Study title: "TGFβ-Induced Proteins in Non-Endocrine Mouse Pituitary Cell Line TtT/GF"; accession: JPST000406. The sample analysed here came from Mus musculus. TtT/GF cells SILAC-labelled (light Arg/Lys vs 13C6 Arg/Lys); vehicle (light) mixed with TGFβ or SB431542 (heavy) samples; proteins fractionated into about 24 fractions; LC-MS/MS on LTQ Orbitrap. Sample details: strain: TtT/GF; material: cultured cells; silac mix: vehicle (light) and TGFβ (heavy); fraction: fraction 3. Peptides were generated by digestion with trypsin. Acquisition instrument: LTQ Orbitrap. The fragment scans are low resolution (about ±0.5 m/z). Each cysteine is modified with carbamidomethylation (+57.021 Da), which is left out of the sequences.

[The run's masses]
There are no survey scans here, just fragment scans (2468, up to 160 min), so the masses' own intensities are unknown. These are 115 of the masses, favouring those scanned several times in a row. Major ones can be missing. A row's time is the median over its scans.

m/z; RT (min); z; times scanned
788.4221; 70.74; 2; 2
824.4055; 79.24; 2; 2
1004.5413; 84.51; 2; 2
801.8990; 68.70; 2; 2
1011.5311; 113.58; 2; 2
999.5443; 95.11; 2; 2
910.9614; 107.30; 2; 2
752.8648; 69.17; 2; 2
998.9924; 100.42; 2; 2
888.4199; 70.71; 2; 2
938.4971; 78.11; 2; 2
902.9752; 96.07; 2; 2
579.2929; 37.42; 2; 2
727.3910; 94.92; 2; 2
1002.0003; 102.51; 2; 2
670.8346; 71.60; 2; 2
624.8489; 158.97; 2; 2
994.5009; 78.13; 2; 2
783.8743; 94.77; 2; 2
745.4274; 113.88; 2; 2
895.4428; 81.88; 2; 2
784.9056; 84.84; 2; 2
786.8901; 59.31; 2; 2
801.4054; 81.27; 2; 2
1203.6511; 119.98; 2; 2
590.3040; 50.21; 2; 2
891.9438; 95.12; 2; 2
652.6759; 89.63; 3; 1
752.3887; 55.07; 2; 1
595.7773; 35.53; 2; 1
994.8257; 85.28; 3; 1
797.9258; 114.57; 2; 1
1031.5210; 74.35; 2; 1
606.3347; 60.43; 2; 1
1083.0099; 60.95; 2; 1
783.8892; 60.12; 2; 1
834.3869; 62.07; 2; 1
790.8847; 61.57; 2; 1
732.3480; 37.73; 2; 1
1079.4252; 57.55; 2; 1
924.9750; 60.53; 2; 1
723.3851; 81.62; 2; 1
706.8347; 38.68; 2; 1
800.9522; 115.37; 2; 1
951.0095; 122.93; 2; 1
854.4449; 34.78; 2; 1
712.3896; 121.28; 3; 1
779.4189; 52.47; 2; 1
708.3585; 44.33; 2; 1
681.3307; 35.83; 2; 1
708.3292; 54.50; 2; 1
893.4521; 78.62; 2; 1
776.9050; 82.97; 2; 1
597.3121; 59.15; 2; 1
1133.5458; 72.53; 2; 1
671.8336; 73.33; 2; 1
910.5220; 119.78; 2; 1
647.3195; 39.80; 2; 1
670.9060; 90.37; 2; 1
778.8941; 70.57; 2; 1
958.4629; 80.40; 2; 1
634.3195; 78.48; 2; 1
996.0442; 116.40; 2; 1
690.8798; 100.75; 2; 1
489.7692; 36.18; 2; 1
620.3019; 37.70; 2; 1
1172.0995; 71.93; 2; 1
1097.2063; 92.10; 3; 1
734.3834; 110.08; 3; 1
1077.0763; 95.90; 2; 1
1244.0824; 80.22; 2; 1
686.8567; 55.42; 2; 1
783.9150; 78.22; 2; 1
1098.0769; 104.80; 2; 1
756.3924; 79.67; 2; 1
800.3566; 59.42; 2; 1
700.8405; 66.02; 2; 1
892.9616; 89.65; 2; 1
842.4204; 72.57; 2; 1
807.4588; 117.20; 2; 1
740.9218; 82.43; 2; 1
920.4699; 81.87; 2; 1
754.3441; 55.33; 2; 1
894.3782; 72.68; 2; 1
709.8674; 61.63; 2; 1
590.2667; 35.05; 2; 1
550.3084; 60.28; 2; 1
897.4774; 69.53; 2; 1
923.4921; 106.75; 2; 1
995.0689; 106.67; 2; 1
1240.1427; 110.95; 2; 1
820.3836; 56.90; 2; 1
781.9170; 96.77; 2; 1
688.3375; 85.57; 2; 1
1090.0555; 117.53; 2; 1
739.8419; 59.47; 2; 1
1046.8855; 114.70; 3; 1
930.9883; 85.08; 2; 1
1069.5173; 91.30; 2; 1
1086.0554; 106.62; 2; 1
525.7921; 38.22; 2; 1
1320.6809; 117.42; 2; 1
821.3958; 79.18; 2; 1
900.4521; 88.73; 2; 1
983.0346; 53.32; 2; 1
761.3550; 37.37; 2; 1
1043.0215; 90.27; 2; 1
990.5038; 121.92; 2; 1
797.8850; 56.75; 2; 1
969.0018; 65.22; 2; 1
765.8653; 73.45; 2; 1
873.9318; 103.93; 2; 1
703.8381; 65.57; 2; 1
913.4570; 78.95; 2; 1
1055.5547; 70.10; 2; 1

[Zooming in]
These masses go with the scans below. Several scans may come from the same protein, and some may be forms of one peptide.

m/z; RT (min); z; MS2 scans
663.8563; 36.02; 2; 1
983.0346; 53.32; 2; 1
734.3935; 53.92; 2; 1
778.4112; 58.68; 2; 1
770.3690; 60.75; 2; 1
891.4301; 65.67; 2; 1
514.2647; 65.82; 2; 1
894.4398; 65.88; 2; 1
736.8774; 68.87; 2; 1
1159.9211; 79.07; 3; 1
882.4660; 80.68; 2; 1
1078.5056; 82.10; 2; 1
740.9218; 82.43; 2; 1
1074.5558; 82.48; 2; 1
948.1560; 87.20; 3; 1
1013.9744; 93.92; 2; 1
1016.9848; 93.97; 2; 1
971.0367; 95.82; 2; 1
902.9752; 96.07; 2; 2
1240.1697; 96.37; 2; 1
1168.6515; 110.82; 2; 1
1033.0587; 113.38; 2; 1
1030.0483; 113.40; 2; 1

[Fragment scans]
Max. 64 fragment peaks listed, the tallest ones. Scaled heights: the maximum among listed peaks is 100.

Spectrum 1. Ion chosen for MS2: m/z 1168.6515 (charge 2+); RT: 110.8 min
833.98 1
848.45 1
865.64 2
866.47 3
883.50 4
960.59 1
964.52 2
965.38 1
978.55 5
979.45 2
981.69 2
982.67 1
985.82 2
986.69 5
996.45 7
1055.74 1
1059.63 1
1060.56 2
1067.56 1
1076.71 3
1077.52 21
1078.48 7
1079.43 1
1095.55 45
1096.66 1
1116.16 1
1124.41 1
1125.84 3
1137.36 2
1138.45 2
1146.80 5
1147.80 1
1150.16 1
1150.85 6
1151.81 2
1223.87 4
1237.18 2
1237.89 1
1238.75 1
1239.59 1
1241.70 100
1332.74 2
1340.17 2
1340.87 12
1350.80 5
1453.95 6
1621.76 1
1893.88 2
ID: GTVLLADNVIVPGTPDFLAYVR[Label:13C(6)] (high)
Peak identities:
833.98 1 ?
848.45 1 ?
865.64 2 ?
866.47 3 b9-NH3+
883.50 4 b9+
960.59 1 ?
964.52 2 ?
965.38 1 ?
978.55 5 b10-H2O+
979.45 2 ?
981.69 2 ?
982.67 1 ?
985.82 2 ?
986.69 5 y8+
996.45 7 b10+
1055.74 1 ?
1059.63 1 ?
1060.56 2 ?
1067.56 1 ?
1076.71 3 ?
1077.52 21 b11-H2O+
1078.48 7 b11-H2O+ iso1
1079.43 1 ?
1095.55 45 b11+
1096.66 1 b11+ iso1
1116.16 1 ?
1124.41 1 ?
1125.84 3 ?
1137.36 2 ?
1138.45 2 ?
1146.80 5 ?
1147.80 1 ?
1150.16 1 ?
1150.85 6 ?
1151.81 2 ?
1223.87 4 y11-H2O+
1237.18 2 ?
1237.89 1 ?
1238.75 1 ?
1239.59 1 ?
1241.70 100 y11+
1332.74 2 ?
1340.17 2 ?
1340.87 12 y12+
1350.80 5 b14+
1453.95 6 y13+
1621.76 1 ?
1893.88 2 b19+

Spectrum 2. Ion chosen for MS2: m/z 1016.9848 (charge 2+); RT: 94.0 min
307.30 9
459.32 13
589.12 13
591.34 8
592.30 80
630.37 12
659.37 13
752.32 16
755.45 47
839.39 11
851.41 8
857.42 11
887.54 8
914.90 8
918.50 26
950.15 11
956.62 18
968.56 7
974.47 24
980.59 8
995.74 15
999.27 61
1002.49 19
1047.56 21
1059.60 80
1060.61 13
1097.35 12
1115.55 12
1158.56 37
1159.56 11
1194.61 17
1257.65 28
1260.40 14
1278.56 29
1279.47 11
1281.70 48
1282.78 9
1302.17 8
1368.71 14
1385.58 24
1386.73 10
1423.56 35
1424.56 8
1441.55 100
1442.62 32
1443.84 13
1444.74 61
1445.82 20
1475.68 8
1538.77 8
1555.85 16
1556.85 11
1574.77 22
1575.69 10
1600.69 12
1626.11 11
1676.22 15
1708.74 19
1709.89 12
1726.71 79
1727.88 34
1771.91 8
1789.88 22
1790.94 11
ID: GFLDGVYSFEYYPSTPGK[Label:13C(6)] (very high)
Peak identities:
307.30 9 y3+
459.32 13 ?
589.12 13 ?
591.34 8 ?
592.30 80 y6+
630.37 12 ?
659.37 13 ?
752.32 16 b7+
755.45 47 y7+
839.39 11 b8+
851.41 8 ?
857.42 11 ?
887.54 8 ?
914.90 8 y16++
918.50 26 y8+
950.15 11 ?
956.62 18 ?
968.56 7 b9-H2O+
974.47 24 ?
980.59 8 ?
995.74 15 ?
999.27 61 ?
1002.49 19 ?
1047.56 21 y9+
1059.60 80 ?
1060.61 13 ?
1097.35 12 ?
1115.55 12 b10+
1158.56 37 ?
1159.56 11 ?
1194.61 17 y10+
1257.65 28 ?
1260.40 14 ?
1278.56 29 b11+
1279.47 11 b11+ iso1
1281.70 48 y11+
1282.78 9 y11+ iso1
1302.17 8 ?
1368.71 14 ?
1385.58 24 ?
1386.73 10 ?
1423.56 35 b12-H2O+
1424.56 8 b12-H2O+ iso1
1441.55 100 b12+
1442.62 32 b12+ iso1
1443.84 13 ?
1444.74 61 y12+
1445.82 20 y12+ iso1
1475.68 8 ?
1538.77 8 b13+
1555.85 16 ?
1556.85 11 ?
1574.77 22 ?
1575.69 10 ?
1600.69 12 y14+
1626.11 11 ?
1676.22 15 ?
1708.74 19 b15-H2O+
1709.89 12 b15-H2O+ iso1
1726.71 79 b15+
1727.88 34 b15+ iso1
1771.91 8 ?
1789.88 22 ?
1790.94 11 ?

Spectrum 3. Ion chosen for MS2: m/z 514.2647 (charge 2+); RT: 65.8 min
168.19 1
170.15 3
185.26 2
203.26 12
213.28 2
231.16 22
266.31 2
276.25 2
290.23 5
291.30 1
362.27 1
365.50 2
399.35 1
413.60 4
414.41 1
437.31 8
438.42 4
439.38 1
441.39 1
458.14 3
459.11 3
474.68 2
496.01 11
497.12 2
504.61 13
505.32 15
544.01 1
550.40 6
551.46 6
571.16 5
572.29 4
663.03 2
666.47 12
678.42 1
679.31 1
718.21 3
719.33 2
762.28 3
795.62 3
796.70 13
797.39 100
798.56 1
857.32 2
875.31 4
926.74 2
ID: TEMDWVLK[Label:13C(6)] (very high)
Peak identities:
168.19 1 ?
170.15 3 ?
185.26 2 ?
203.26 12 a2+
213.28 2 ?
231.16 22 b2+
266.31 2 ?
276.25 2 ?
290.23 5 ?
291.30 1 ?
362.27 1 ?
365.50 2 ?
399.35 1 ?
413.60 4 ?
414.41 1 ?
437.31 8 ?
438.42 4 ?
439.38 1 ?
441.39 1 ?
458.14 3 ?
459.11 3 ?
474.68 2 ?
496.01 11 ?
497.12 2 ?
504.61 13 ?
505.32 15 prec-H2O++
544.01 1 ?
550.40 6 ?
551.46 6 y4+
571.16 5 ?
572.29 4 ?
663.03 2 ?
666.47 12 y5+
678.42 1 ?
679.31 1 ?
718.21 3 ?
719.33 2 ?
762.28 3 b6+
795.62 3 ?
796.70 13 ?
797.39 100 y6+
798.56 1 y6+ iso1
857.32 2 b7-H2O+
875.31 4 b7+
926.74 2 ?

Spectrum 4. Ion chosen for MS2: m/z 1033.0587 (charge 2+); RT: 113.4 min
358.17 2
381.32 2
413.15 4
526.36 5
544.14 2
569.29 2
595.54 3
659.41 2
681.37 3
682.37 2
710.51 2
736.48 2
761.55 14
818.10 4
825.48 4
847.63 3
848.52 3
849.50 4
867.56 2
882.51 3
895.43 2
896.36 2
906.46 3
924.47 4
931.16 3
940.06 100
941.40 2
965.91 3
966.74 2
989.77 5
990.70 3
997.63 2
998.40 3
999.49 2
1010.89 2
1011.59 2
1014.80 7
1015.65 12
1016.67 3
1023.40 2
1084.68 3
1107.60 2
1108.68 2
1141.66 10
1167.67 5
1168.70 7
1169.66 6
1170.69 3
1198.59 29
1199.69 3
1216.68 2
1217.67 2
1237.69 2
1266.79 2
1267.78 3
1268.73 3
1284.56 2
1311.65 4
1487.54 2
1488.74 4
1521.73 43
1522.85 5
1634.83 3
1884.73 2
ID: SVPFLPLLGGCVDDTILSR[Label:13C(6)] (very high)
Peak identities:
358.17 2 ?
381.32 2 y3+
413.15 4 b4-H2O+
526.36 5 b5-H2O+
544.14 2 ?
569.29 2 ?
595.54 3 y5+
659.41 2 ?
681.37 3 ?
682.37 2 ?
710.51 2 ?
736.48 2 b7-H2O+
761.55 14 y14++
818.10 4 y15++
825.48 4 y7+
847.63 3 ?
848.52 3 ?
849.50 4 b8-H2O+
867.56 2 b8+
882.51 3 y16-H2O++
895.43 2 ?
896.36 2 ?
906.46 3 ?
924.47 4 ?
931.16 3 ?
940.06 100 y17++
941.40 2 ?
965.91 3 ?
966.74 2 ?
989.77 5 y18++
990.70 3 ?
997.63 2 ?
998.40 3 ?
999.49 2 ?
1010.89 2 ?
1011.59 2 ?
1014.80 7 ?
1015.65 12 ?
1016.67 3 ?
1023.40 2 ?
1084.68 3 y9+
1107.60 2 ?
1108.68 2 ?
1141.66 10 y10+ or b11+
1167.67 5 ?
1168.70 7 ?
1169.66 6 ?
1170.69 3 ?
1198.59 29 y11+
1199.69 3 y11+ iso1
1216.68 2 ?
1217.67 2 ?
1237.69 2 ?
1266.79 2 ?
1267.78 3 ?
1268.73 3 ?
1284.56 2 ?
1311.65 4 y12+
1487.54 2 ?
1488.74 4 ?
1521.73 43 y14+
1522.85 5 y14+ iso1
1634.83 3 y15+
1884.73 2 ?

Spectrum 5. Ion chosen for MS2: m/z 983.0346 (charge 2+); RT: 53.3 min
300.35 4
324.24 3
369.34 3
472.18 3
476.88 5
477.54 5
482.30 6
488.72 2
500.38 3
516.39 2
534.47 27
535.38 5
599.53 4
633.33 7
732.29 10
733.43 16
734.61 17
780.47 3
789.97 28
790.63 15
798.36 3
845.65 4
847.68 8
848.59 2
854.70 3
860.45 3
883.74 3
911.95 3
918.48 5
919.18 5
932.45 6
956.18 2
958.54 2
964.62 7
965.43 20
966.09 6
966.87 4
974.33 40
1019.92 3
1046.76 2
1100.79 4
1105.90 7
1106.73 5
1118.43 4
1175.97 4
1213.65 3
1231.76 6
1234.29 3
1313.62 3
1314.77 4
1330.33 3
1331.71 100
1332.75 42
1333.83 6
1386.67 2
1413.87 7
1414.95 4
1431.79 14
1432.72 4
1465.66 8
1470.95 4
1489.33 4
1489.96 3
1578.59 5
ID: EAGELK[Label:13C(6)]PEEEITVGPVQK[Label:13C(6)] (very high)
Peak identities:
300.35 4 ?
324.24 3 ?
369.34 3 b4-H2O+
472.18 3 ?
476.88 5 ?
477.54 5 y4+
482.30 6 b5-H2O+
488.72 2 ?
500.38 3 b5+
516.39 2 y5-H2O+
534.47 27 y5+
535.38 5 y5+ iso1
599.53 4 ?
633.33 7 y6+
732.29 10 ?
733.43 16 y13++
734.61 17 y7+
780.47 3 ?
789.97 28 y14++
790.63 15 ?
798.36 3 ?
845.65 4 ?
847.68 8 y8+
848.59 2 y8+ iso1
854.70 3 y15++
860.45 3 b8+
883.74 3 ?
911.95 3 ?
918.48 5 ?
919.18 5 ?
932.45 6 ?
956.18 2 ?
958.54 2 y9-H2O+
964.62 7 ?
965.43 20 ?
966.09 6 ?
966.87 4 ?
974.33 40 prec-H2O++
1019.92 3 ?
1046.76 2 ?
1100.79 4 ?
1105.90 7 y10+
1106.73 5 y10+ iso1
1118.43 4 b10+
1175.97 4 ?
1213.65 3 b11-H2O+
1231.76 6 b11+
1234.29 3 ?
1313.62 3 ?
1314.77 4 ?
1330.33 3 ?
1331.71 100 y12+
1332.75 42 ?
1333.83 6 ?
1386.67 2 ?
1413.87 7 b13-H2O+
1414.95 4 ?
1431.79 14 b13+
1432.72 4 b13+ iso1
1465.66 8 ?
1470.95 4 b14-H2O+
1489.33 4 ?
1489.96 3 ?
1578.59 5 ?

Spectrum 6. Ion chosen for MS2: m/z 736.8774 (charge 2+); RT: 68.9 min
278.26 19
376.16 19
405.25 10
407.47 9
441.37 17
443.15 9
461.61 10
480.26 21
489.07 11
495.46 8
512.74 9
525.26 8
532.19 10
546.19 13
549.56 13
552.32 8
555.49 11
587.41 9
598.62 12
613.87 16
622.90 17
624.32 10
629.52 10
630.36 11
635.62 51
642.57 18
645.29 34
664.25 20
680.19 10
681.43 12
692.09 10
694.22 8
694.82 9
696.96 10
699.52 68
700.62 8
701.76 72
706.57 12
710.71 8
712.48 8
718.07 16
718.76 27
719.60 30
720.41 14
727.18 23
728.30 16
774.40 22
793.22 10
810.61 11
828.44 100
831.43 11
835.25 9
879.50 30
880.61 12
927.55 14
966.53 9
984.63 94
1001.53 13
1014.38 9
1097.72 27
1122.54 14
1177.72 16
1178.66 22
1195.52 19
ID: LDFIGVEGSNYPR[Label:13C(6)] (very high)
Peak identities:
278.26 19 y2+
376.16 19 b3+
405.25 10 ?
407.47 9 ?
441.37 17 y3+
443.15 9 ?
461.61 10 ?
480.26 21 ?
489.07 11 ?
495.46 8 ?
512.74 9 ?
525.26 8 ?
532.19 10 ?
546.19 13 b5+
549.56 13 y10++
552.32 8 ?
555.49 11 y4+
587.41 9 ?
598.62 12 ?
613.87 16 ?
622.90 17 y11++
624.32 10 y5-H2O+
629.52 10 ?
630.36 11 ?
635.62 51 ?
642.57 18 y5+
645.29 34 b6+
664.25 20 ?
680.19 10 ?
681.43 12 y6-H2O+
692.09 10 ?
694.22 8 ?
694.82 9 ?
696.96 10 ?
699.52 68 y6+
700.62 8 y6+ iso1
701.76 72 ?
706.57 12 ?
710.71 8 ?
712.48 8 ?
718.07 16 ?
718.76 27 ?
719.60 30 ?
720.41 14 ?
727.18 23 ?
728.30 16 ?
774.40 22 b7+
793.22 10 ?
810.61 11 ?
828.44 100 y7+
831.43 11 b8+
835.25 9 ?
879.50 30 ?
880.61 12 ?
927.55 14 y8+
966.53 9 y9-H2O+
984.63 94 y9+
1001.53 13 ?
1014.38 9 ?
1097.72 27 y10+
1122.54 14 ?
1177.72 16 ?
1178.66 22 b11-NH3+
1195.52 19 b11+

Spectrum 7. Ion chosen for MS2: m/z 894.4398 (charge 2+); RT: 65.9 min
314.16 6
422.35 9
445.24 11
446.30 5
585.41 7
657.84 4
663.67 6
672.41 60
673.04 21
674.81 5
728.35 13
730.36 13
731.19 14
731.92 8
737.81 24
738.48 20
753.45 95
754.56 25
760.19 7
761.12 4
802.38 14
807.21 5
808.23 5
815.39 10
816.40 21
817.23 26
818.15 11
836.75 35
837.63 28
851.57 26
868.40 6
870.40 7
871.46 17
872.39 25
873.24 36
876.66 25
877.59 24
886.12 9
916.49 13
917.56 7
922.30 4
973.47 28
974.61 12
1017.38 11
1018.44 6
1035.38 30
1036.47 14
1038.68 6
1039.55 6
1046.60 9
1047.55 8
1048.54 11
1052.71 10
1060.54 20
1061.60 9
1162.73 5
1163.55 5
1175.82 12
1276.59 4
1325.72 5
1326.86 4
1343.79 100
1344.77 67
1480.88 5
ID: LAEMPADSGYPAYLGAR[Label:13C(6)] (very high)
Peak identities:
314.16 6 b3+
422.35 9 y4+
445.24 11 b4+
446.30 5 b4+ iso1
585.41 7 y5+
657.84 4 ?
663.67 6 ?
672.41 60 y13++
673.04 21 ?
674.81 5 ?
728.35 13 b7+
730.36 13 ?
731.19 14 ?
731.92 8 ?
737.81 24 y14++
738.48 20 ?
753.45 95 y7+
754.56 25 y7+ iso1
760.19 7 ?
761.12 4 ?
802.38 14 y15++
807.21 5 ?
808.23 5 ?
815.39 10 b8+
816.40 21 ?
817.23 26 ?
818.15 11 ?
836.75 35 ?
837.63 28 ?
851.57 26 ?
868.40 6 ?
870.40 7 ?
871.46 17 ?
872.39 25 b9+
873.24 36 ?
876.66 25 ?
877.59 24 ?
886.12 9 ?
916.49 13 y8+
917.56 7 y8+ iso1
922.30 4 ?
973.47 28 y9+
974.61 12 y9+ iso1
1017.38 11 b10-H2O+
1018.44 6 ?
1035.38 30 b10+
1036.47 14 b10+ iso1
1038.68 6 ?
1039.55 6 ?
1046.60 9 ?
1047.55 8 ?
1048.54 11 ?
1052.71 10 ?
1060.54 20 y10+
1061.60 9 y10+ iso1
1162.73 5 ?
1163.55 5 ?
1175.82 12 ?
1276.59 4 ?
1325.72 5 y13-H2O+
1326.86 4 y13-H2O+ iso1
1343.79 100 y13+
1344.77 67 y13+ iso1
1480.88 5 ?

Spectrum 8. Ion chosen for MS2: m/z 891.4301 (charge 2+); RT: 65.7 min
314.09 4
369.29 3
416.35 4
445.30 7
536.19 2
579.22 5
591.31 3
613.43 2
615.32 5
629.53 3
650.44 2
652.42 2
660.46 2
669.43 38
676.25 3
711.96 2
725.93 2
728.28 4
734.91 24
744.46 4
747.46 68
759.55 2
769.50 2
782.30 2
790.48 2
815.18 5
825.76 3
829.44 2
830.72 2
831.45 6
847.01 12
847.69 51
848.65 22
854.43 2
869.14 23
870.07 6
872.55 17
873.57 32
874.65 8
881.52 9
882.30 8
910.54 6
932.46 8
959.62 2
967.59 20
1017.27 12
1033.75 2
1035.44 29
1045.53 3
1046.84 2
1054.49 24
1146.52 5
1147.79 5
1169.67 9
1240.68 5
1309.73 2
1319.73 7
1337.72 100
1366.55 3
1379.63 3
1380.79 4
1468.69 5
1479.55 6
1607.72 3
Compared with scan 7, this peptide measures about 6.02 Da lighter. The peaks in common include that scan's b3+, b4+, b7+, b9+ and b10+. Shifted by that mass: that scan's y4+ to 416.35, y7+ to 747.46, y8+ to 910.54, y9+ to 967.59, y10+ to 1054.49.
ID: LAEMPADSGYPAYLGAR (very high)
Peak identities:
314.09 4 b3+
369.29 3 ?
416.35 4 y4+
445.30 7 b4+
536.19 2 ?
579.22 5 ?
591.31 3 ?
613.43 2 b6+
615.32 5 ?
629.53 3 ?
650.44 2 y6+
652.42 2 ?
660.46 2 ?
669.43 38 y13++
676.25 3 ?
711.96 2 ?
725.93 2 y14-H2O++
728.28 4 b7+
734.91 24 y14++
744.46 4 ?
747.46 68 y7+
759.55 2 ?
769.50 2 ?
782.30 2 ?
790.48 2 ?
815.18 5 ?
825.76 3 ?
829.44 2 ?
830.72 2 ?
831.45 6 ?
847.01 12 ?
847.69 51 ?
848.65 22 ?
854.43 2 b9-H2O+
869.14 23 ?
870.07 6 ?
872.55 17 b9+
873.57 32 ?
874.65 8 ?
881.52 9 ?
882.30 8 ?
910.54 6 y8+
932.46 8 ?
959.62 2 ?
967.59 20 y9+
1017.27 12 ?
1033.75 2 ?
1035.44 29 b10+
1045.53 3 ?
1046.84 2 ?
1054.49 24 y10+
1146.52 5 ?
1147.79 5 ?
1169.67 9 y11+
1240.68 5 y12+
1309.73 2 ?
1319.73 7 y13-H2O+
1337.72 100 y13+
1366.55 3 b13+
1379.63 3 ?
1380.79 4 ?
1468.69 5 y14+
1479.55 6 ?
1607.72 3 b16+

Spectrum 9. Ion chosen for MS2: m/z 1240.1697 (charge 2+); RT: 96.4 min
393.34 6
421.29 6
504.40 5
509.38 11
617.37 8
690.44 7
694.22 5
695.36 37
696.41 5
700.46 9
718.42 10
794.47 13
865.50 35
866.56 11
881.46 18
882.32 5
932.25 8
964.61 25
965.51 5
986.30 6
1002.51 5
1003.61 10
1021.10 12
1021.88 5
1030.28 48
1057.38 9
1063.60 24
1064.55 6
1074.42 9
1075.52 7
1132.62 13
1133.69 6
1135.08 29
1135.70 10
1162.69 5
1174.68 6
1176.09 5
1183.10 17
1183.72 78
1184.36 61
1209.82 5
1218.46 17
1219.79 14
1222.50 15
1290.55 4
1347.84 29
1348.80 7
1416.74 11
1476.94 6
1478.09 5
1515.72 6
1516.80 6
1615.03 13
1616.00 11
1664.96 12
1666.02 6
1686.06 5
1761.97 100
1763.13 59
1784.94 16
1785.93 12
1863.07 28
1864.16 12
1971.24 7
ID: LPPLPVTPGMEGAGVVVAVGEGVGDR[Label:13C(6)] (very high)
Peak identities:
393.34 6 a4+
421.29 6 b4+
504.40 5 ?
509.38 11 y5+
617.37 8 b6+
690.44 7 a7+
694.22 5 ?
695.36 37 y7+
696.41 5 y7+ iso1
700.46 9 b7-H2O+
718.42 10 b7+
794.47 13 y8+
865.50 35 y9+
866.56 11 y9+ iso1
881.46 18 y19++
882.32 5 ?
932.25 8 y20++
964.61 25 y10+
965.51 5 y10+ iso1
986.30 6 ?
1002.51 5 ?
1003.61 10 b10+
1021.10 12 y22-H2O++
1021.88 5 ?
1030.28 48 y22++
1057.38 9 ?
1063.60 24 y11+
1064.55 6 y11+ iso1
1074.42 9 ?
1075.52 7 ?
1132.62 13 b11+
1133.69 6 b11+ iso1
1135.08 29 y24++
1135.70 10 ?
1162.69 5 y12+
1174.68 6 y25-H2O++
1176.09 5 ?
1183.10 17 ?
1183.72 78 y25++
1184.36 61 ?
1209.82 5 ?
1218.46 17 ?
1219.79 14 y13+
1222.50 15 ?
1290.55 4 ?
1347.84 29 y15+
1348.80 7 y15+ iso1
1416.74 11 b15+
1476.94 6 y16+
1478.09 5 y16+ iso1
1515.72 6 ?
1516.80 6 ?
1615.03 13 b17+
1616.00 11 b17+ iso1
1664.96 12 y18+
1666.02 6 y18+ iso1
1686.06 5 b18+
1761.97 100 y19+
1763.13 59 y19+ iso1
1784.94 16 b19+
1785.93 12 b19+ iso1
1863.07 28 y20+
1864.16 12 y20+ iso1
1971.24 7 b21+

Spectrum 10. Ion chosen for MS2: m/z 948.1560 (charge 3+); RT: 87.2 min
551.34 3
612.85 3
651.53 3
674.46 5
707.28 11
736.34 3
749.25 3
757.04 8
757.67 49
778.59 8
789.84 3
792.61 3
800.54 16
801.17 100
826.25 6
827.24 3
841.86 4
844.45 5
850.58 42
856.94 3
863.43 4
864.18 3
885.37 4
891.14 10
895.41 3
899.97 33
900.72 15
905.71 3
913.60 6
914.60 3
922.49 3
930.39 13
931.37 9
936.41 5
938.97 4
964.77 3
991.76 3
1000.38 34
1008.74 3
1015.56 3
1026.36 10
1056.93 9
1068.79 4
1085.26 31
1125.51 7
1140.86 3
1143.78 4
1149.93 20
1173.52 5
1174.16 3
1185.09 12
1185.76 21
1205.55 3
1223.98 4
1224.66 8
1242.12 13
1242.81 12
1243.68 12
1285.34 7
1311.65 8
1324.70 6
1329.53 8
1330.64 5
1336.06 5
ID: TATSLAEGLSLVVSPDSIHSVAPENEGR[Label:13C(6)] (very high)
Peak identities:
551.34 3 ?
612.85 3 ?
651.53 3 ?
674.46 5 b7+
707.28 11 y6+
736.34 3 ?
749.25 3 ?
757.04 8 ?
757.67 49 y14++
778.59 8 ?
789.84 3 ?
792.61 3 ?
800.54 16 ?
801.17 100 y15++
826.25 6 ?
827.24 3 ?
841.86 4 ?
844.45 5 b9+
850.58 42 y16++
856.94 3 ?
863.43 4 ?
864.18 3 ?
885.37 4 ?
891.14 10 y17-H2O++ or y26+++
895.41 3 ?
899.97 33 y17++
900.72 15 ?
905.71 3 ?
913.60 6 ?
914.60 3 ?
922.49 3 ?
930.39 13 ?
931.37 9 ?
936.41 5 ?
938.97 4 ?
964.77 3 ?
991.76 3 ?
1000.38 34 y19++
1008.74 3 ?
1015.56 3 ?
1026.36 10 b11-H2O+
1056.93 9 y20++
1068.79 4 ?
1085.26 31 y21++
1125.51 7 ?
1140.86 3 ?
1143.78 4 ?
1149.93 20 y22++
1173.52 5 ?
1174.16 3 ?
1185.09 12 y23++
1185.76 21 ?
1205.55 3 ?
1223.98 4 ?
1224.66 8 b13-H2O+
1242.12 13 y24++
1242.81 12 b13+
1243.68 12 b13+ iso1
1285.34 7 y25++
1311.65 8 ?
1324.70 6 ?
1329.53 8 b14+
1330.64 5 b14+ iso1
1336.06 5 ?

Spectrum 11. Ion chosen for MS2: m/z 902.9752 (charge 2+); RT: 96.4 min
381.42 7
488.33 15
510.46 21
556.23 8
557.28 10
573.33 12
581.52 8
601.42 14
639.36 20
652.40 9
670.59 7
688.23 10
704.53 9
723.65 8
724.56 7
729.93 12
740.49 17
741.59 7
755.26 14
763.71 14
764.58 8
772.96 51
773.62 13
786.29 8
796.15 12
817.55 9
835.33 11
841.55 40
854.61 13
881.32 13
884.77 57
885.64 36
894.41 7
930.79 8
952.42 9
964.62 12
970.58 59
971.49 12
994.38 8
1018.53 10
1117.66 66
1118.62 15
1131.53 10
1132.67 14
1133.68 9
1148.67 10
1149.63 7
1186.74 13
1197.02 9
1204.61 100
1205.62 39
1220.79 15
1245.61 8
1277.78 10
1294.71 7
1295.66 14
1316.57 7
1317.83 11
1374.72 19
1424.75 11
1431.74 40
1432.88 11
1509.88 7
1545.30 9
ID: RAMELSFALVNGNNIR (very high)
Peak identities:
381.42 7 ?
488.33 15 b4+
510.46 21 b9++
556.23 8 y5-NH3+
557.28 10 ?
573.33 12 y5+
581.52 8 ?
601.42 14 b5+
639.36 20 ?
652.40 9 ?
670.59 7 ?
688.23 10 b6+
704.53 9 ?
723.65 8 ?
724.56 7 ?
729.93 12 ?
740.49 17 ?
741.59 7 ?
755.26 14 ?
763.71 14 ?
764.58 8 ?
772.96 51 ?
773.62 13 ?
786.29 8 ?
796.15 12 ?
817.55 9 b7-H2O+
835.33 11 b7+
841.55 40 ?
854.61 13 ?
881.32 13 ?
884.77 57 ?
885.64 36 ?
894.41 7 ?
930.79 8 ?
952.42 9 ?
964.62 12 ?
970.58 59 y9+
971.49 12 y9+ iso1
994.38 8 ?
1018.53 10 ?
1117.66 66 y10+
1118.62 15 ?
1131.53 10 ?
1132.67 14 ?
1133.68 9 ?
1148.67 10 ?
1149.63 7 ?
1186.74 13 ?
1197.02 9 ?
1204.61 100 y11+
1205.62 39 y11+ iso1
1220.79 15 ?
1245.61 8 ?
1277.78 10 ?
1294.71 7 ?
1295.66 14 ?
1316.57 7 ?
1317.83 11 y12+
1374.72 19 ?
1424.75 11 ?
1431.74 40 ?
1432.88 11 ?
1509.88 7 ?
1545.30 9 ?

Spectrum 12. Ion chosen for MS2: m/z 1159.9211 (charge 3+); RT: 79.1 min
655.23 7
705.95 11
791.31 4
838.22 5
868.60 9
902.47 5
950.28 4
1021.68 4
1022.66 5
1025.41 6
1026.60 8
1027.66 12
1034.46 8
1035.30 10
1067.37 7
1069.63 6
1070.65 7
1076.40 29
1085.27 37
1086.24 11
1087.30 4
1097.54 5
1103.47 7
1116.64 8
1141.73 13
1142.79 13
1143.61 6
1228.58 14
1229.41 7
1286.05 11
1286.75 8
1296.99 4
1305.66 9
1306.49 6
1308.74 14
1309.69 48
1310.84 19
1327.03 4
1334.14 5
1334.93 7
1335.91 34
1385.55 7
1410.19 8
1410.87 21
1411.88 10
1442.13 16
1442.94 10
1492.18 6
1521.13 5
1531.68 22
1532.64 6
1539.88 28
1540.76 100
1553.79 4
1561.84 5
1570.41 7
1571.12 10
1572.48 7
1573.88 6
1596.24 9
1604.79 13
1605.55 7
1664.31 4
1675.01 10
ID: GLVEPVNVVDNGDGTHTVTYTPSQEGPYIVSVK[Label:13C(6)] (very high)
Peak identities:
655.23 7 ?
705.95 11 y13++
791.31 4 ?
838.22 5 y15++
868.60 9 y8+
902.47 5 b18++
950.28 4 ?
1021.68 4 ?
1022.66 5 b10+
1025.41 6 ?
1026.60 8 ?
1027.66 12 y29+++
1034.46 8 b20++
1035.30 10 ?
1067.37 7 ?
1069.63 6 ?
1070.65 7 ?
1076.40 29 ?
1085.27 37 b21++
1086.24 11 ?
1087.30 4 ?
1097.54 5 ?
1103.47 7 ?
1116.64 8 ?
1141.73 13 ?
1142.79 13 ?
1143.61 6 ?
1228.58 14 y23++
1229.41 7 ?
1286.05 11 y24++
1286.75 8 ?
1296.99 4 ?
1305.66 9 b25++
1306.49 6 ?
1308.74 14 b13+
1309.69 48 y12+
1310.84 19 y12+ iso1
1327.03 4 ?
1334.14 5 b26++
1334.93 7 ?
1335.91 34 y25++
1385.55 7 y26++
1410.19 8 ?
1410.87 21 y13+
1411.88 10 y13+ iso1
1442.13 16 y27++
1442.94 10 ?
1492.18 6 ?
1521.13 5 ?
1531.68 22 ?
1532.64 6 ?
1539.88 28 ?
1540.76 100 y29++
1553.79 4 ?
1561.84 5 ?
1570.41 7 b30++
1571.12 10 ?
1572.48 7 ?
1573.88 6 y14+
1596.24 9 ?
1604.79 13 y30++ or b31-H2O++
1605.55 7 ?
1664.31 4 ?
1675.01 10 y15+

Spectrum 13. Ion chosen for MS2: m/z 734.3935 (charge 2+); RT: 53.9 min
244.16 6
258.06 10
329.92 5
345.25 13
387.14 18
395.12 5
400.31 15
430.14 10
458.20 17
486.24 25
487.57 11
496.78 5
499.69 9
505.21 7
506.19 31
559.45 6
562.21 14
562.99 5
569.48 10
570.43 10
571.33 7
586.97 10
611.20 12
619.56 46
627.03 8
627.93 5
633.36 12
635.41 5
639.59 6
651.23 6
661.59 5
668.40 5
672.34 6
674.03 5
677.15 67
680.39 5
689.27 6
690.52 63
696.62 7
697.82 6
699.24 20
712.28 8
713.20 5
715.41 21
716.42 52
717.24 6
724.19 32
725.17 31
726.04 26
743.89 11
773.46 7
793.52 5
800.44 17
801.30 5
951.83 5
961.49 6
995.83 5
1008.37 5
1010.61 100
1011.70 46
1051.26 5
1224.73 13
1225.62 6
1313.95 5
ID: DDNLPLTEAVRPK (very high)
Peak identities:
244.16 6 y2+
258.06 10 ?
329.92 5 ?
345.25 13 b3+
387.14 18 ?
395.12 5 ?
400.31 15 y3+
430.14 10 a4+
458.20 17 b4+
486.24 25 ?
487.57 11 ?
496.78 5 ?
499.69 9 ?
505.21 7 ?
506.19 31 y9++
559.45 6 ?
562.21 14 ?
562.99 5 ?
569.48 10 ?
570.43 10 y5+
571.33 7 ?
586.97 10 ?
611.20 12 ?
619.56 46 y11++
627.03 8 ?
627.93 5 ?
633.36 12 ?
635.41 5 ?
639.59 6 ?
651.23 6 b6-NH3+
661.59 5 ?
668.40 5 b6+
672.34 6 ?
674.03 5 ?
677.15 67 y12++
680.39 5 ?
689.27 6 ?
690.52 63 ?
696.62 7 ?
697.82 6 ?
699.24 20 ?
712.28 8 ?
713.20 5 ?
715.41 21 ?
716.42 52 ?
717.24 6 ?
724.19 32 ?
725.17 31 ?
726.04 26 ?
743.89 11 ?
773.46 7 ?
793.52 5 ?
800.44 17 y7+
801.30 5 y7+ iso1
951.83 5 ?
961.49 6 ?
995.83 5 ?
1008.37 5 ?
1010.61 100 y9+
1011.70 46 y9+ iso1
1051.26 5 ?
1224.73 13 b11+
1225.62 6 b11+ iso1
1313.95 5 ?

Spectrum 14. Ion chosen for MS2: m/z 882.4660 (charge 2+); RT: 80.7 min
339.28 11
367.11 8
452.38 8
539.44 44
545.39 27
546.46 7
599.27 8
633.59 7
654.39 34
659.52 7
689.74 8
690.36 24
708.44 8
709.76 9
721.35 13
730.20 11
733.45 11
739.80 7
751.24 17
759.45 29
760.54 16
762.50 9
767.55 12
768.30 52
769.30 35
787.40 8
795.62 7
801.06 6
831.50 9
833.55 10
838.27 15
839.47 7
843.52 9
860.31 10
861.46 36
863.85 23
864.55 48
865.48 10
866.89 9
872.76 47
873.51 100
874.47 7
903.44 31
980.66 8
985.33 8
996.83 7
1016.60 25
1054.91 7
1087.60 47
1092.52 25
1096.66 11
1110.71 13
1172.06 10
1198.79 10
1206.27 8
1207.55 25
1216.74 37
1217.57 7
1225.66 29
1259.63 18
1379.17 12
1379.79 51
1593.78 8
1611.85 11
ID: EVGVYEALK[Label:13C(6)]DDSWLK[Label:13C(6)] (very high)
Peak identities:
339.28 11 ?
367.11 8 b4-H2O+
452.38 8 y3+
539.44 44 y4+
545.39 27 ?
546.46 7 ?
599.27 8 ?
633.59 7 ?
654.39 34 y5+
659.52 7 b6-H2O+
689.74 8 ?
690.36 24 y11++
708.44 8 ?
709.76 9 ?
721.35 13 ?
730.20 11 ?
733.45 11 ?
739.80 7 y12++
751.24 17 ?
759.45 29 y13-H2O++
760.54 16 ?
762.50 9 ?
767.55 12 ?
768.30 52 y13++
769.30 35 ?
787.40 8 ?
795.62 7 ?
801.06 6 ?
831.50 9 ?
833.55 10 ?
838.27 15 ?
839.47 7 ?
843.52 9 b8-H2O+
860.31 10 ?
861.46 36 b8+
863.85 23 ?
864.55 48 ?
865.48 10 ?
866.89 9 ?
872.76 47 ?
873.51 100 prec-H2O++
874.47 7 ?
903.44 31 y7+
980.66 8 ?
985.33 8 ?
996.83 7 ?
1016.60 25 y8+
1054.91 7 ?
1087.60 47 y9+
1092.52 25 b10-H2O+
1096.66 11 ?
1110.71 13 b10+
1172.06 10 ?
1198.79 10 ?
1206.27 8 ?
1207.55 25 b11-H2O+
1216.74 37 y10+
1217.57 7 y10+ iso1
1225.66 29 b11+
1259.63 18 ?
1379.17 12 ?
1379.79 51 y11+
1593.78 8 b14-H2O+
1611.85 11 b14+

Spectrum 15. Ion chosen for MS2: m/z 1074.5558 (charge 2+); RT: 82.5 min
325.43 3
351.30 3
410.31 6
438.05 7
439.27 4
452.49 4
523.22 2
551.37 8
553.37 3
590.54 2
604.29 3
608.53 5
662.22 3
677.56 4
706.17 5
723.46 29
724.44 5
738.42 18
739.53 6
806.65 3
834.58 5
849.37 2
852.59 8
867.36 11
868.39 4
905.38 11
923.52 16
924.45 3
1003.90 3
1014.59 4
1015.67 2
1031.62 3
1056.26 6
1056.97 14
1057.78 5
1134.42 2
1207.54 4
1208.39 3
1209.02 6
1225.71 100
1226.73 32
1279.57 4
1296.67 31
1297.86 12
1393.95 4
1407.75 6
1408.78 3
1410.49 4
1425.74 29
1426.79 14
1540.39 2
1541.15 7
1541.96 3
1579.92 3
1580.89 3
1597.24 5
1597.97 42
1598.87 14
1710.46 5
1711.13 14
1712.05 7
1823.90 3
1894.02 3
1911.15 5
ID: PGGLLLGDEAPNFEANTTIGR[Label:13C(6)] (very high)
Peak identities:
325.43 3 ?
351.30 3 y3+
410.31 6 a5+
438.05 7 ?
439.27 4 ?
452.49 4 y4+
523.22 2 ?
551.37 8 b6+
553.37 3 y5+
590.54 2 b7-H2O+
604.29 3 ?
608.53 5 b7+
662.22 3 ?
677.56 4 ?
706.17 5 ?
723.46 29 b8+
724.44 5 b8+ iso1
738.42 18 y7+
739.53 6 y7+ iso1
806.65 3 ?
834.58 5 b9-H2O+
849.37 2 ?
852.59 8 b9+
867.36 11 y8+
868.39 4 y8+ iso1
905.38 11 b10-H2O+
923.52 16 b10+
924.45 3 b10+ iso1
1003.90 3 ?
1014.59 4 y9+
1015.67 2 y9+ iso1
1031.62 3 ?
1056.26 6 ?
1056.97 14 ?
1057.78 5 ?
1134.42 2 ?
1207.54 4 ?
1208.39 3 ?
1209.02 6 ?
1225.71 100 y11+
1226.73 32 y11+ iso1
1279.57 4 y12-NH3+
1296.67 31 y12+
1297.86 12 y12+ iso1
1393.95 4 ?
1407.75 6 y13-H2O+
1408.78 3 ?
1410.49 4 ?
1425.74 29 y13+
1426.79 14 y13+ iso1
1540.39 2 ?
1541.15 7 ?
1541.96 3 ?
1579.92 3 y15-H2O+
1580.89 3 ?
1597.24 5 ?
1597.97 42 y15+
1598.87 14 y15+ iso1
1710.46 5 ?
1711.13 14 ?
1712.05 7 ?
1823.90 3 y17+
1894.02 3 b19-NH3+
1911.15 5 ?

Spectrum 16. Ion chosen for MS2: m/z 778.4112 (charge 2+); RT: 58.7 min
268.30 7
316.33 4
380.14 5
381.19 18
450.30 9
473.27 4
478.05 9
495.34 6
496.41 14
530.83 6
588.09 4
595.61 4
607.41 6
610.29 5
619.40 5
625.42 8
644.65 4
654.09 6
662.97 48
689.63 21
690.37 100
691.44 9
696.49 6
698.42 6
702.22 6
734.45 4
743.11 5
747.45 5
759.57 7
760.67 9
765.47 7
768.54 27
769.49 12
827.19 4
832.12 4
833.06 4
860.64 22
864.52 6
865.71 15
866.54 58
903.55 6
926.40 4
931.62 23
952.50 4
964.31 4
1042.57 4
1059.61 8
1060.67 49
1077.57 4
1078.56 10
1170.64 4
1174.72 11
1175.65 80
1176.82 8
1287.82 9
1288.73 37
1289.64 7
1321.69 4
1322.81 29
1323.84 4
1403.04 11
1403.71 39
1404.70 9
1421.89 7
ID: AR[Label:13C(6)]PFPDGLAEDIDK[Label:13C(6)] (very high)
Peak identities:
268.30 7 y2+
316.33 4 ?
380.14 5 ?
381.19 18 y3+
450.30 9 a4+
473.27 4 ?
478.05 9 ?
495.34 6 ?
496.41 14 y4+
530.83 6 ?
588.09 4 ?
595.61 4 ?
607.41 6 y5-H2O+
610.29 5 ?
619.40 5 ?
625.42 8 y5+
644.65 4 ?
654.09 6 ?
662.97 48 ?
689.63 21 ?
690.37 100 b6+
691.44 9 b6+ iso1
696.49 6 y6+
698.42 6 ?
702.22 6 ?
734.45 4 ?
743.11 5 y13++
747.45 5 b7+
759.57 7 ?
760.67 9 ?
765.47 7 ?
768.54 27 ?
769.49 12 ?
827.19 4 ?
832.12 4 ?
833.06 4 ?
860.64 22 b8+
864.52 6 ?
865.71 15 ?
866.54 58 y8+
903.55 6 a9+
926.40 4 ?
931.62 23 b9+
952.50 4 ?
964.31 4 ?
1042.57 4 b10-H2O+
1059.61 8 ?
1060.67 49 b10+
1077.57 4 ?
1078.56 10 y10+
1170.64 4 ?
1174.72 11 ?
1175.65 80 b11+
1176.82 8 b11+ iso1
1287.82 9 ?
1288.73 37 b12+
1289.64 7 b12+ iso1
1321.69 4 ?
1322.81 29 y12+
1323.84 4 y12+ iso1
1403.04 11 ?
1403.71 39 b13+
1404.70 9 b13+ iso1
1421.89 7 ?

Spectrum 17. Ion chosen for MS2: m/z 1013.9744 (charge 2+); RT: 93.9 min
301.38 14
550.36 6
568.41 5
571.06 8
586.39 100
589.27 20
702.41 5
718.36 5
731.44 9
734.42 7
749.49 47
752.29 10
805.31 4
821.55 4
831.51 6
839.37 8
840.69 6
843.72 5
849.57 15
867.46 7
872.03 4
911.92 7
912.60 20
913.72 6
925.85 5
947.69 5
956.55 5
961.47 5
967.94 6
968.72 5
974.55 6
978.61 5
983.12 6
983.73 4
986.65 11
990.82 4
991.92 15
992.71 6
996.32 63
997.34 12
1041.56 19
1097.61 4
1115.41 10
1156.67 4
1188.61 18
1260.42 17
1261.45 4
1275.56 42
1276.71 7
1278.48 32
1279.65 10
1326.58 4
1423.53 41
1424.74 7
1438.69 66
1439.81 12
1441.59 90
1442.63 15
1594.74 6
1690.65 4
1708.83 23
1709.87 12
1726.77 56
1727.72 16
Relative to scan 2, the neutral mass is about 6.02 Da lighter. The peaks in common include that scan's b7+, b8+, b10+, b11+, b12+ and b15+. Shifted by that mass: scan 2's y3+ to 301.38, y6+ to 586.39, y7+ to 749.49, y8+ to 912.60, y9+ to 1041.56.
ID: GFLDGVYSFEYYPSTPGK (very high)
Peak identities:
301.38 14 y3+
550.36 6 ?
568.41 5 y6-H2O+
571.06 8 ?
586.39 100 y6+
589.27 20 b6+
702.41 5 ?
718.36 5 ?
731.44 9 y7-H2O+
734.42 7 b7-H2O+
749.49 47 y7+
752.29 10 b7+
805.31 4 ?
821.55 4 b8-H2O+
831.51 6 ?
839.37 8 b8+
840.69 6 ?
843.72 5 ?
849.57 15 ?
867.46 7 ?
872.03 4 ?
911.92 7 y16++
912.60 20 y8+
913.72 6 y8+ iso1
925.85 5 ?
947.69 5 ?
956.55 5 ?
961.47 5 ?
967.94 6 ?
968.72 5 ?
974.55 6 ?
978.61 5 ?
983.12 6 ?
983.73 4 ?
986.65 11 b9+
990.82 4 ?
991.92 15 ?
992.71 6 ?
996.32 63 ?
997.34 12 ?
1041.56 19 y9+
1097.61 4 b10-H2O+
1115.41 10 b10+
1156.67 4 ?
1188.61 18 y10+
1260.42 17 b11-H2O+
1261.45 4 b11-H2O+ iso1
1275.56 42 y11+
1276.71 7 y11+ iso1
1278.48 32 b11+
1279.65 10 b11+ iso1
1326.58 4 ?
1423.53 41 b12-H2O+
1424.74 7 ?
1438.69 66 y12+
1439.81 12 y12+ iso1
1441.59 90 b12+
1442.63 15 b12+ iso1
1594.74 6 y14+
1690.65 4 ?
1708.83 23 b15-H2O+
1709.87 12 ?
1726.77 56 b15+
1727.72 16 b15+ iso1

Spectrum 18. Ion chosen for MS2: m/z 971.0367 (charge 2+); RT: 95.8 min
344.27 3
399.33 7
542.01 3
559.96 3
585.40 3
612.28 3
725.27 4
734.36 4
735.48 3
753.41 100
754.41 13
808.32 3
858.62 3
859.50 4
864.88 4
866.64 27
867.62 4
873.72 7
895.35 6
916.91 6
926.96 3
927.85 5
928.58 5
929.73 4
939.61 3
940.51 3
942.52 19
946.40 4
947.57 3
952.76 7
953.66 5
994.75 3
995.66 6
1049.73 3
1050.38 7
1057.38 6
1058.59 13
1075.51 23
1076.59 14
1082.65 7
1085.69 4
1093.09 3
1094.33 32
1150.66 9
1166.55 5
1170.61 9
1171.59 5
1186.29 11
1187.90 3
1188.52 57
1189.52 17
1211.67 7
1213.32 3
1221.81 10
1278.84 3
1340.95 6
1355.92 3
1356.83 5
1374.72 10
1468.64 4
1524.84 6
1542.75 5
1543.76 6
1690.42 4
ID: VLIFQEESEIPASVFVK[Label:13C(6)] (very high)
Peak identities:
344.27 3 ?
399.33 7 y3+
542.01 3 y10++
559.96 3 ?
585.40 3 y5+
612.28 3 ?
725.27 4 ?
734.36 4 ?
735.48 3 ?
753.41 100 y7+
754.41 13 y7+ iso1
808.32 3 ?
858.62 3 ?
859.50 4 b7+
864.88 4 ?
866.64 27 y8+
867.62 4 y8+ iso1
873.72 7 ?
895.35 6 ?
916.91 6 ?
926.96 3 ?
927.85 5 ?
928.58 5 b8-H2O+
929.73 4 ?
939.61 3 ?
940.51 3 ?
942.52 19 ?
946.40 4 b8+
947.57 3 ?
952.76 7 ?
953.66 5 ?
994.75 3 ?
995.66 6 y9+
1049.73 3 ?
1050.38 7 ?
1057.38 6 b9-H2O+
1058.59 13 b9-NH3+
1075.51 23 b9+
1076.59 14 b9+ iso1
1082.65 7 y10+
1085.69 4 ?
1093.09 3 ?
1094.33 32 ?
1150.66 9 ?
1166.55 5 ?
1170.61 9 b10-H2O+
1171.59 5 ?
1186.29 11 ?
1187.90 3 ?
1188.52 57 b10+
1189.52 17 b10+ iso1
1211.67 7 y11+
1213.32 3 ?
1221.81 10 ?
1278.84 3 ?
1340.95 6 ?
1355.92 3 ?
1356.83 5 b12+
1374.72 10 ?
1468.64 4 y13+
1524.84 6 b14-H2O+
1542.75 5 b14+
1543.76 6 b14+ iso1
1690.42 4 ?

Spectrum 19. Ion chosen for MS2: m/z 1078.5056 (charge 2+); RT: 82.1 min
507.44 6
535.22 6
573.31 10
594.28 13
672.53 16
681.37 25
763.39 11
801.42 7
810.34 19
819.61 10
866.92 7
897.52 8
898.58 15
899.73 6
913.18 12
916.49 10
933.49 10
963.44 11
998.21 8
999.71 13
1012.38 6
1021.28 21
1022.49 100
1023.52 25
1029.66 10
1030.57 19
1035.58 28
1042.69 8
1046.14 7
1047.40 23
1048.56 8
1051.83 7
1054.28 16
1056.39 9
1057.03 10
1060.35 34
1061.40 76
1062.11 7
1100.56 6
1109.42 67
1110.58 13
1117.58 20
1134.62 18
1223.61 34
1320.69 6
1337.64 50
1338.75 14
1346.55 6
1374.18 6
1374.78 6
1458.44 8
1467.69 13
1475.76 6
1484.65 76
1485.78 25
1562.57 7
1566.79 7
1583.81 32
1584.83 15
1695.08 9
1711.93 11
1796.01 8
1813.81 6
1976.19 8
ID: SPFLQVFNNSPDESSYYR[Label:13C(6)] (very high)
Peak identities:
507.44 6 y3+
535.22 6 ?
573.31 10 b5+
594.28 13 y4+
672.53 16 b6+
681.37 25 y5+
763.39 11 ?
801.42 7 b7-H2O+
810.34 19 y6+
819.61 10 b7+
866.92 7 ?
897.52 8 ?
898.58 15 ?
899.73 6 ?
913.18 12 y15++
916.49 10 b8-NH3+
933.49 10 b8+
963.44 11 ?
998.21 8 ?
999.71 13 ?
1012.38 6 ?
1021.28 21 ?
1022.49 100 y8+
1023.52 25 y8+ iso1
1029.66 10 b9-H2O+
1030.57 19 b9-NH3+
1035.58 28 ?
1042.69 8 ?
1046.14 7 ?
1047.40 23 b9+
1048.56 8 b9+ iso1
1051.83 7 ?
1054.28 16 ?
1056.39 9 ?
1057.03 10 ?
1060.35 34 ?
1061.40 76 ?
1062.11 7 ?
1100.56 6 ?
1109.42 67 y9+
1110.58 13 y9+ iso1
1117.58 20 b10-NH3+
1134.62 18 b10+
1223.61 34 y10+
1320.69 6 y11-NH3+
1337.64 50 y11+
1338.75 14 y11+ iso1
1346.55 6 b12+
1374.18 6 ?
1374.78 6 ?
1458.44 8 ?
1467.69 13 y12-NH3+
1475.76 6 b13+
1484.65 76 y12+
1485.78 25 y12+ iso1
1562.57 7 b14+
1566.79 7 y13-NH3+
1583.81 32 y13+
1584.83 15 y13+ iso1
1695.08 9 ?
1711.93 11 y14+
1796.01 8 b16-NH3+
1813.81 6 ?
1976.19 8 ?

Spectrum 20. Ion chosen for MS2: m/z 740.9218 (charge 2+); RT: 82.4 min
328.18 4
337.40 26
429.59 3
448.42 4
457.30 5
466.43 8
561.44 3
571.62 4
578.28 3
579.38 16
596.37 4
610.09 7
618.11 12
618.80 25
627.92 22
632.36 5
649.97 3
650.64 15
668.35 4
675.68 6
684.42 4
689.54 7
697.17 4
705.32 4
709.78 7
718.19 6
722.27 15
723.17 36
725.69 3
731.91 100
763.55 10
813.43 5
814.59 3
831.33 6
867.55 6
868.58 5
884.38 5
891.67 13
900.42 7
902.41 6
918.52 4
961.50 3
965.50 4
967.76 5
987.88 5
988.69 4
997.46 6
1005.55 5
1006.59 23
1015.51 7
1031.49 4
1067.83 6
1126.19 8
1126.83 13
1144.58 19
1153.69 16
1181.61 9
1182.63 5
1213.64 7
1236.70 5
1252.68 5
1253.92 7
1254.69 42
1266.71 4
ID: ILTFDQLALESPK[Label:13C(6)] (very high)
Peak identities:
328.18 4 b3+
337.40 26 y3+
429.59 3 ?
448.42 4 y4-H2O+
457.30 5 b4-H2O+
466.43 8 y4+
561.44 3 y5-H2O+
571.62 4 ?
578.28 3 ?
579.38 16 y5+
596.37 4 ?
610.09 7 ?
618.11 12 ?
618.80 25 y11-H2O++
627.92 22 y11++
632.36 5 y6-H2O+
649.97 3 ?
650.64 15 y6+
668.35 4 ?
675.68 6 ?
684.42 4 ?
689.54 7 ?
697.17 4 ?
705.32 4 ?
709.78 7 ?
718.19 6 ?
722.27 15 ?
723.17 36 ?
725.69 3 ?
731.91 100 prec-H2O++
763.55 10 y7+
813.43 5 b7-H2O+
814.59 3 ?
831.33 6 ?
867.55 6 ?
868.58 5 ?
884.38 5 ?
891.67 13 y8+
900.42 7 ?
902.41 6 ?
918.52 4 ?
961.50 3 ?
965.50 4 ?
967.76 5 ?
987.88 5 ?
988.69 4 ?
997.46 6 ?
1005.55 5 ?
1006.59 23 y9+
1015.51 7 b9+
1031.49 4 ?
1067.83 6 ?
1126.19 8 ?
1126.83 13 b10-H2O+
1144.58 19 b10+
1153.69 16 y10+
1181.61 9 ?
1182.63 5 ?
1213.64 7 b11-H2O+
1236.70 5 y11-H2O+
1252.68 5 ?
1253.92 7 ?
1254.69 42 y11+
1266.71 4 ?

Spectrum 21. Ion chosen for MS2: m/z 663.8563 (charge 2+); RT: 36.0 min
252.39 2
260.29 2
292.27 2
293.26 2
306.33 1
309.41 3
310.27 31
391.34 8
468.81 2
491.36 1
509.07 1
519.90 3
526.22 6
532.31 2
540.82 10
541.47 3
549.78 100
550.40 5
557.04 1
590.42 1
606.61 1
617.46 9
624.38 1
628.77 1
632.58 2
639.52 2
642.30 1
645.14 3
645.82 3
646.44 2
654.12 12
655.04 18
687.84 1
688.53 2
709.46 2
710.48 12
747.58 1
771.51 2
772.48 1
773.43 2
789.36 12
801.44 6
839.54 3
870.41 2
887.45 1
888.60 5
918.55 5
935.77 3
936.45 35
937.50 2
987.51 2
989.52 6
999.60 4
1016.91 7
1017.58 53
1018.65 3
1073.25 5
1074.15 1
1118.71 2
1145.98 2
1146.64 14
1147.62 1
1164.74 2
ID: IDR[Label:13C(6)]PEAISEER[Label:13C(6)] (very high)
Peak identities:
252.39 2 ?
260.29 2 ?
292.27 2 ?
293.26 2 ?
306.33 1 ?
309.41 3 ?
310.27 31 y2+
391.34 8 b3+
468.81 2 ?
491.36 1 ?
509.07 1 ?
519.90 3 ?
526.22 6 y4+
532.31 2 ?
540.82 10 y9-H2O++
541.47 3 ?
549.78 100 y9++
550.40 5 ?
557.04 1 ?
590.42 1 ?
606.61 1 ?
617.46 9 b5+
624.38 1 ?
628.77 1 ?
632.58 2 ?
639.52 2 y5+
642.30 1 ?
645.14 3 ?
645.82 3 ?
646.44 2 ?
654.12 12 ?
655.04 18 prec-H2O++
687.84 1 ?
688.53 2 ?
709.46 2 ?
710.48 12 y6+
747.58 1 ?
771.51 2 ?
772.48 1 ?
773.43 2 ?
789.36 12 ?
801.44 6 b7+
839.54 3 y7+
870.41 2 ?
887.45 1 ?
888.60 5 b8+
918.55 5 y8-H2O+
935.77 3 ?
936.45 35 y8+
937.50 2 y8+ iso1
987.51 2 ?
989.52 6 a9+
999.60 4 b9-H2O+
1016.91 7 ?
1017.58 53 b9+
1018.65 3 b9+ iso1
1073.25 5 ?
1074.15 1 ?
1118.71 2 ?
1145.98 2 ?
1146.64 14 b10+
1147.62 1 b10+ iso1
1164.74 2 ?

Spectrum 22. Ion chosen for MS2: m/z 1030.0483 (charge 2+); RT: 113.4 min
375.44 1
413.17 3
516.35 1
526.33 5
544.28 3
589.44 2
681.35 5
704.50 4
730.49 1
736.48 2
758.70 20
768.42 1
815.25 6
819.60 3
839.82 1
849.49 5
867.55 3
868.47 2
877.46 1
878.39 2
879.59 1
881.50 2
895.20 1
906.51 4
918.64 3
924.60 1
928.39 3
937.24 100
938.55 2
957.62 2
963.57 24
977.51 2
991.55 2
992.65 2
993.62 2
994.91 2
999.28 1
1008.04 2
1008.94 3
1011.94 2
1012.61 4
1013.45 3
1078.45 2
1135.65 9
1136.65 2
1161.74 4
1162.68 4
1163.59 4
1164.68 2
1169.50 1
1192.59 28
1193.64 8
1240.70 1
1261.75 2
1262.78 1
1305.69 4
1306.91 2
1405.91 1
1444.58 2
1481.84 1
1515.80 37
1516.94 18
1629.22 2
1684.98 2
Compared with scan 4, the neutral mass is about 6.02 Da lighter. Shared peaks include scan 4's b8+. Moved by the same mass: that scan's y5+ to 589.44, y7+ to 819.60, y9+ to 1078.45, y11+ to 1192.59, y12+ to 1305.69.
ID: SVPFLPLLGGCVDDTILSR (very high)
Peak identities:
375.44 1 ?
413.17 3 b4-H2O+
516.35 1 ?
526.33 5 b5-H2O+
544.28 3 b5+
589.44 2 y5+
681.35 5 ?
704.50 4 y6+
730.49 1 ?
736.48 2 b7-H2O+
758.70 20 y14++
768.42 1 ?
815.25 6 y15++
819.60 3 y7+
839.82 1 ?
849.49 5 b8-H2O+
867.55 3 b8+
868.47 2 ?
877.46 1 ?
878.39 2 ?
879.59 1 ?
881.50 2 ?
895.20 1 ?
906.51 4 b9-H2O+
918.64 3 y8+
924.60 1 b9+
928.39 3 ?
937.24 100 y17++
938.55 2 ?
957.62 2 ?
963.57 24 b10-H2O+
977.51 2 ?
991.55 2 ?
992.65 2 ?
993.62 2 ?
994.91 2 ?
999.28 1 ?
1008.04 2 ?
1008.94 3 ?
1011.94 2 ?
1012.61 4 ?
1013.45 3 ?
1078.45 2 y9+
1135.65 9 y10+
1136.65 2 y10+ iso1
1161.74 4 ?
1162.68 4 ?
1163.59 4 ?
1164.68 2 ?
1169.50 1 ?
1192.59 28 y11+
1193.64 8 y11+ iso1
1240.70 1 b12+
1261.75 2 ?
1262.78 1 ?
1305.69 4 y12+
1306.91 2 ?
1405.91 1 ?
1444.58 2 ?
1481.84 1 ?
1515.80 37 y14+
1516.94 18 y14+ iso1
1629.22 2 ?
1684.98 2 ?

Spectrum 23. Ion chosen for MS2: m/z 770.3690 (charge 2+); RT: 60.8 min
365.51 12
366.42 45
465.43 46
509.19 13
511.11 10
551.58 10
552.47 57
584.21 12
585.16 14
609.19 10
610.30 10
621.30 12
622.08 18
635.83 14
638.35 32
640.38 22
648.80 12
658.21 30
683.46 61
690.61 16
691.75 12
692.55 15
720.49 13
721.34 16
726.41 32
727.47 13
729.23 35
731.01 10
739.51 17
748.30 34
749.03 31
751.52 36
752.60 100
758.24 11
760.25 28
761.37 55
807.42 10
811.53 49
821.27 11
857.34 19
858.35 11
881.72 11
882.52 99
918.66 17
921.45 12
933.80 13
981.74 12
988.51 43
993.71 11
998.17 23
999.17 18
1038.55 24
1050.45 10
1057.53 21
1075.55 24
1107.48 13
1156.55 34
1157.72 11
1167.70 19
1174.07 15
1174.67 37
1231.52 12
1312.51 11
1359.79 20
ID: GWEEGVAQMSVGQR[Label:13C(6)] (very high)
Peak identities:
365.51 12 ?
366.42 45 y3+
465.43 46 y4+
509.19 13 ?
511.11 10 ?
551.58 10 ?
552.47 57 y5+
584.21 12 ?
585.16 14 ?
609.19 10 ?
610.30 10 ?
621.30 12 ?
622.08 18 ?
635.83 14 ?
638.35 32 ?
640.38 22 b6-H2O+
648.80 12 ?
658.21 30 b6+
683.46 61 y6+
690.61 16 ?
691.75 12 ?
692.55 15 ?
720.49 13 ?
721.34 16 ?
726.41 32 ?
727.47 13 ?
729.23 35 b7+
731.01 10 ?
739.51 17 ?
748.30 34 ?
749.03 31 ?
751.52 36 ?
752.60 100 ?
758.24 11 ?
760.25 28 ?
761.37 55 prec-H2O++
807.42 10 ?
811.53 49 y7+
821.27 11 ?
857.34 19 b8+
858.35 11 b8+ iso1
881.72 11 ?
882.52 99 y8+
918.66 17 ?
921.45 12 ?
933.80 13 ?
981.74 12 y9+
988.51 43 b9+
993.71 11 ?
998.17 23 ?
999.17 18 ?
1038.55 24 y10+
1050.45 10 ?
1057.53 21 b10-H2O+
1075.55 24 b10+
1107.48 13 ?
1156.55 34 b11-H2O+
1157.72 11 b11-H2O+ iso1
1167.70 19 y11+
1174.07 15 ?
1174.67 37 b11+
1231.52 12 b12+
1312.51 11 ?
1359.79 20 b13+

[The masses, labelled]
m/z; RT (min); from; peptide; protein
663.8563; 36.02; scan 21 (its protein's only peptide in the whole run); IDR[Label:13C(6)]PEAISEER[Label:13C(6)]; Sar1b (rests on one peptide)
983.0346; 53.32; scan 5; EAGELK[Label:13C(6)]PEEEITVGPVQK[Label:13C(6)]; Copb1
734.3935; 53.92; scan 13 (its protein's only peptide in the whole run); DDNLPLTEAVRPK; Syap1 (rests on one peptide)
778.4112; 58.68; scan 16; AR[Label:13C(6)]PFPDGLAEDIDK[Label:13C(6)]; Eef2
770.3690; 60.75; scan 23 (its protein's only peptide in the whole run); GWEEGVAQMSVGQR[Label:13C(6)]; Fkbp1a (rests on one peptide)
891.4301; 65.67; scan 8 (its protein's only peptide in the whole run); LAEMPADSGYPAYLGAR; Atp6v1a (rests on one peptide)
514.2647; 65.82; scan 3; TEMDWVLK[Label:13C(6)]; Hnrnpf
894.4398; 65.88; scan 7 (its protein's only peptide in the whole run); LAEMPADSGYPAYLGAR[Label:13C(6)]; Atp6v1a (rests on one peptide)
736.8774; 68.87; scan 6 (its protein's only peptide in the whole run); LDFIGVEGSNYPR[Label:13C(6)]; Ubap2l (rests on one peptide)
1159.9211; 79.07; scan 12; GLVEPVNVVDNGDGTHTVTYTPSQEGPYIVSVK[Label:13C(6)]; Flnb
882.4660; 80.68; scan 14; EVGVYEALK[Label:13C(6)]DDSWLK[Label:13C(6)]; Mdh1
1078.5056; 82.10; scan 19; SPFLQVFNNSPDESSYYR[Label:13C(6)]; Sec23b (or a close relative)
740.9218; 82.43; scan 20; ILTFDQLALESPK[Label:13C(6)]; Rpl18
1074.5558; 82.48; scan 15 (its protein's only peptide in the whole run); PGGLLLGDEAPNFEANTTIGR[Label:13C(6)]; Prdx6 (rests on one peptide)
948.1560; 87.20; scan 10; TATSLAEGLSLVVSPDSIHSVAPENEGR[Label:13C(6)]; Tmem43
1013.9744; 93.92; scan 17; GFLDGVYSFEYYPSTPGK; Flnb
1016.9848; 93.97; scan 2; GFLDGVYSFEYYPSTPGK[Label:13C(6)]; Flnb
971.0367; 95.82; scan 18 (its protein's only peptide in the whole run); VLIFQEESEIPASVFVK[Label:13C(6)]; Cavin2 (rests on one peptide)
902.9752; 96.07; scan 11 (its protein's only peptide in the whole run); RAMELSFALVNGNNIR; Ap1g1 (rests on one peptide)
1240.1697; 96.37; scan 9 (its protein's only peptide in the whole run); LPPLPVTPGMEGAGVVVAVGEGVGDR[Label:13C(6)]; Vat1 (rests on one peptide)
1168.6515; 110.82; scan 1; GTVLLADNVIVPGTPDFLAYVR[Label:13C(6)]; Comt
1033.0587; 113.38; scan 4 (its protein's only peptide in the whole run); SVPFLPLLGGCVDDTILSR[Label:13C(6)]; Mrpl10 (rests on one peptide)
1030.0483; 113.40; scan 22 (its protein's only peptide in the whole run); SVPFLPLLGGCVDDTILSR; Mrpl10 (rests on one peptide)

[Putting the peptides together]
- Scans 2, 12 and 17: 2 peptides of Filamin-B (Flnb, Q80X90). These scans cover residues 505-522 and 1464-1496 of its 2602 residues.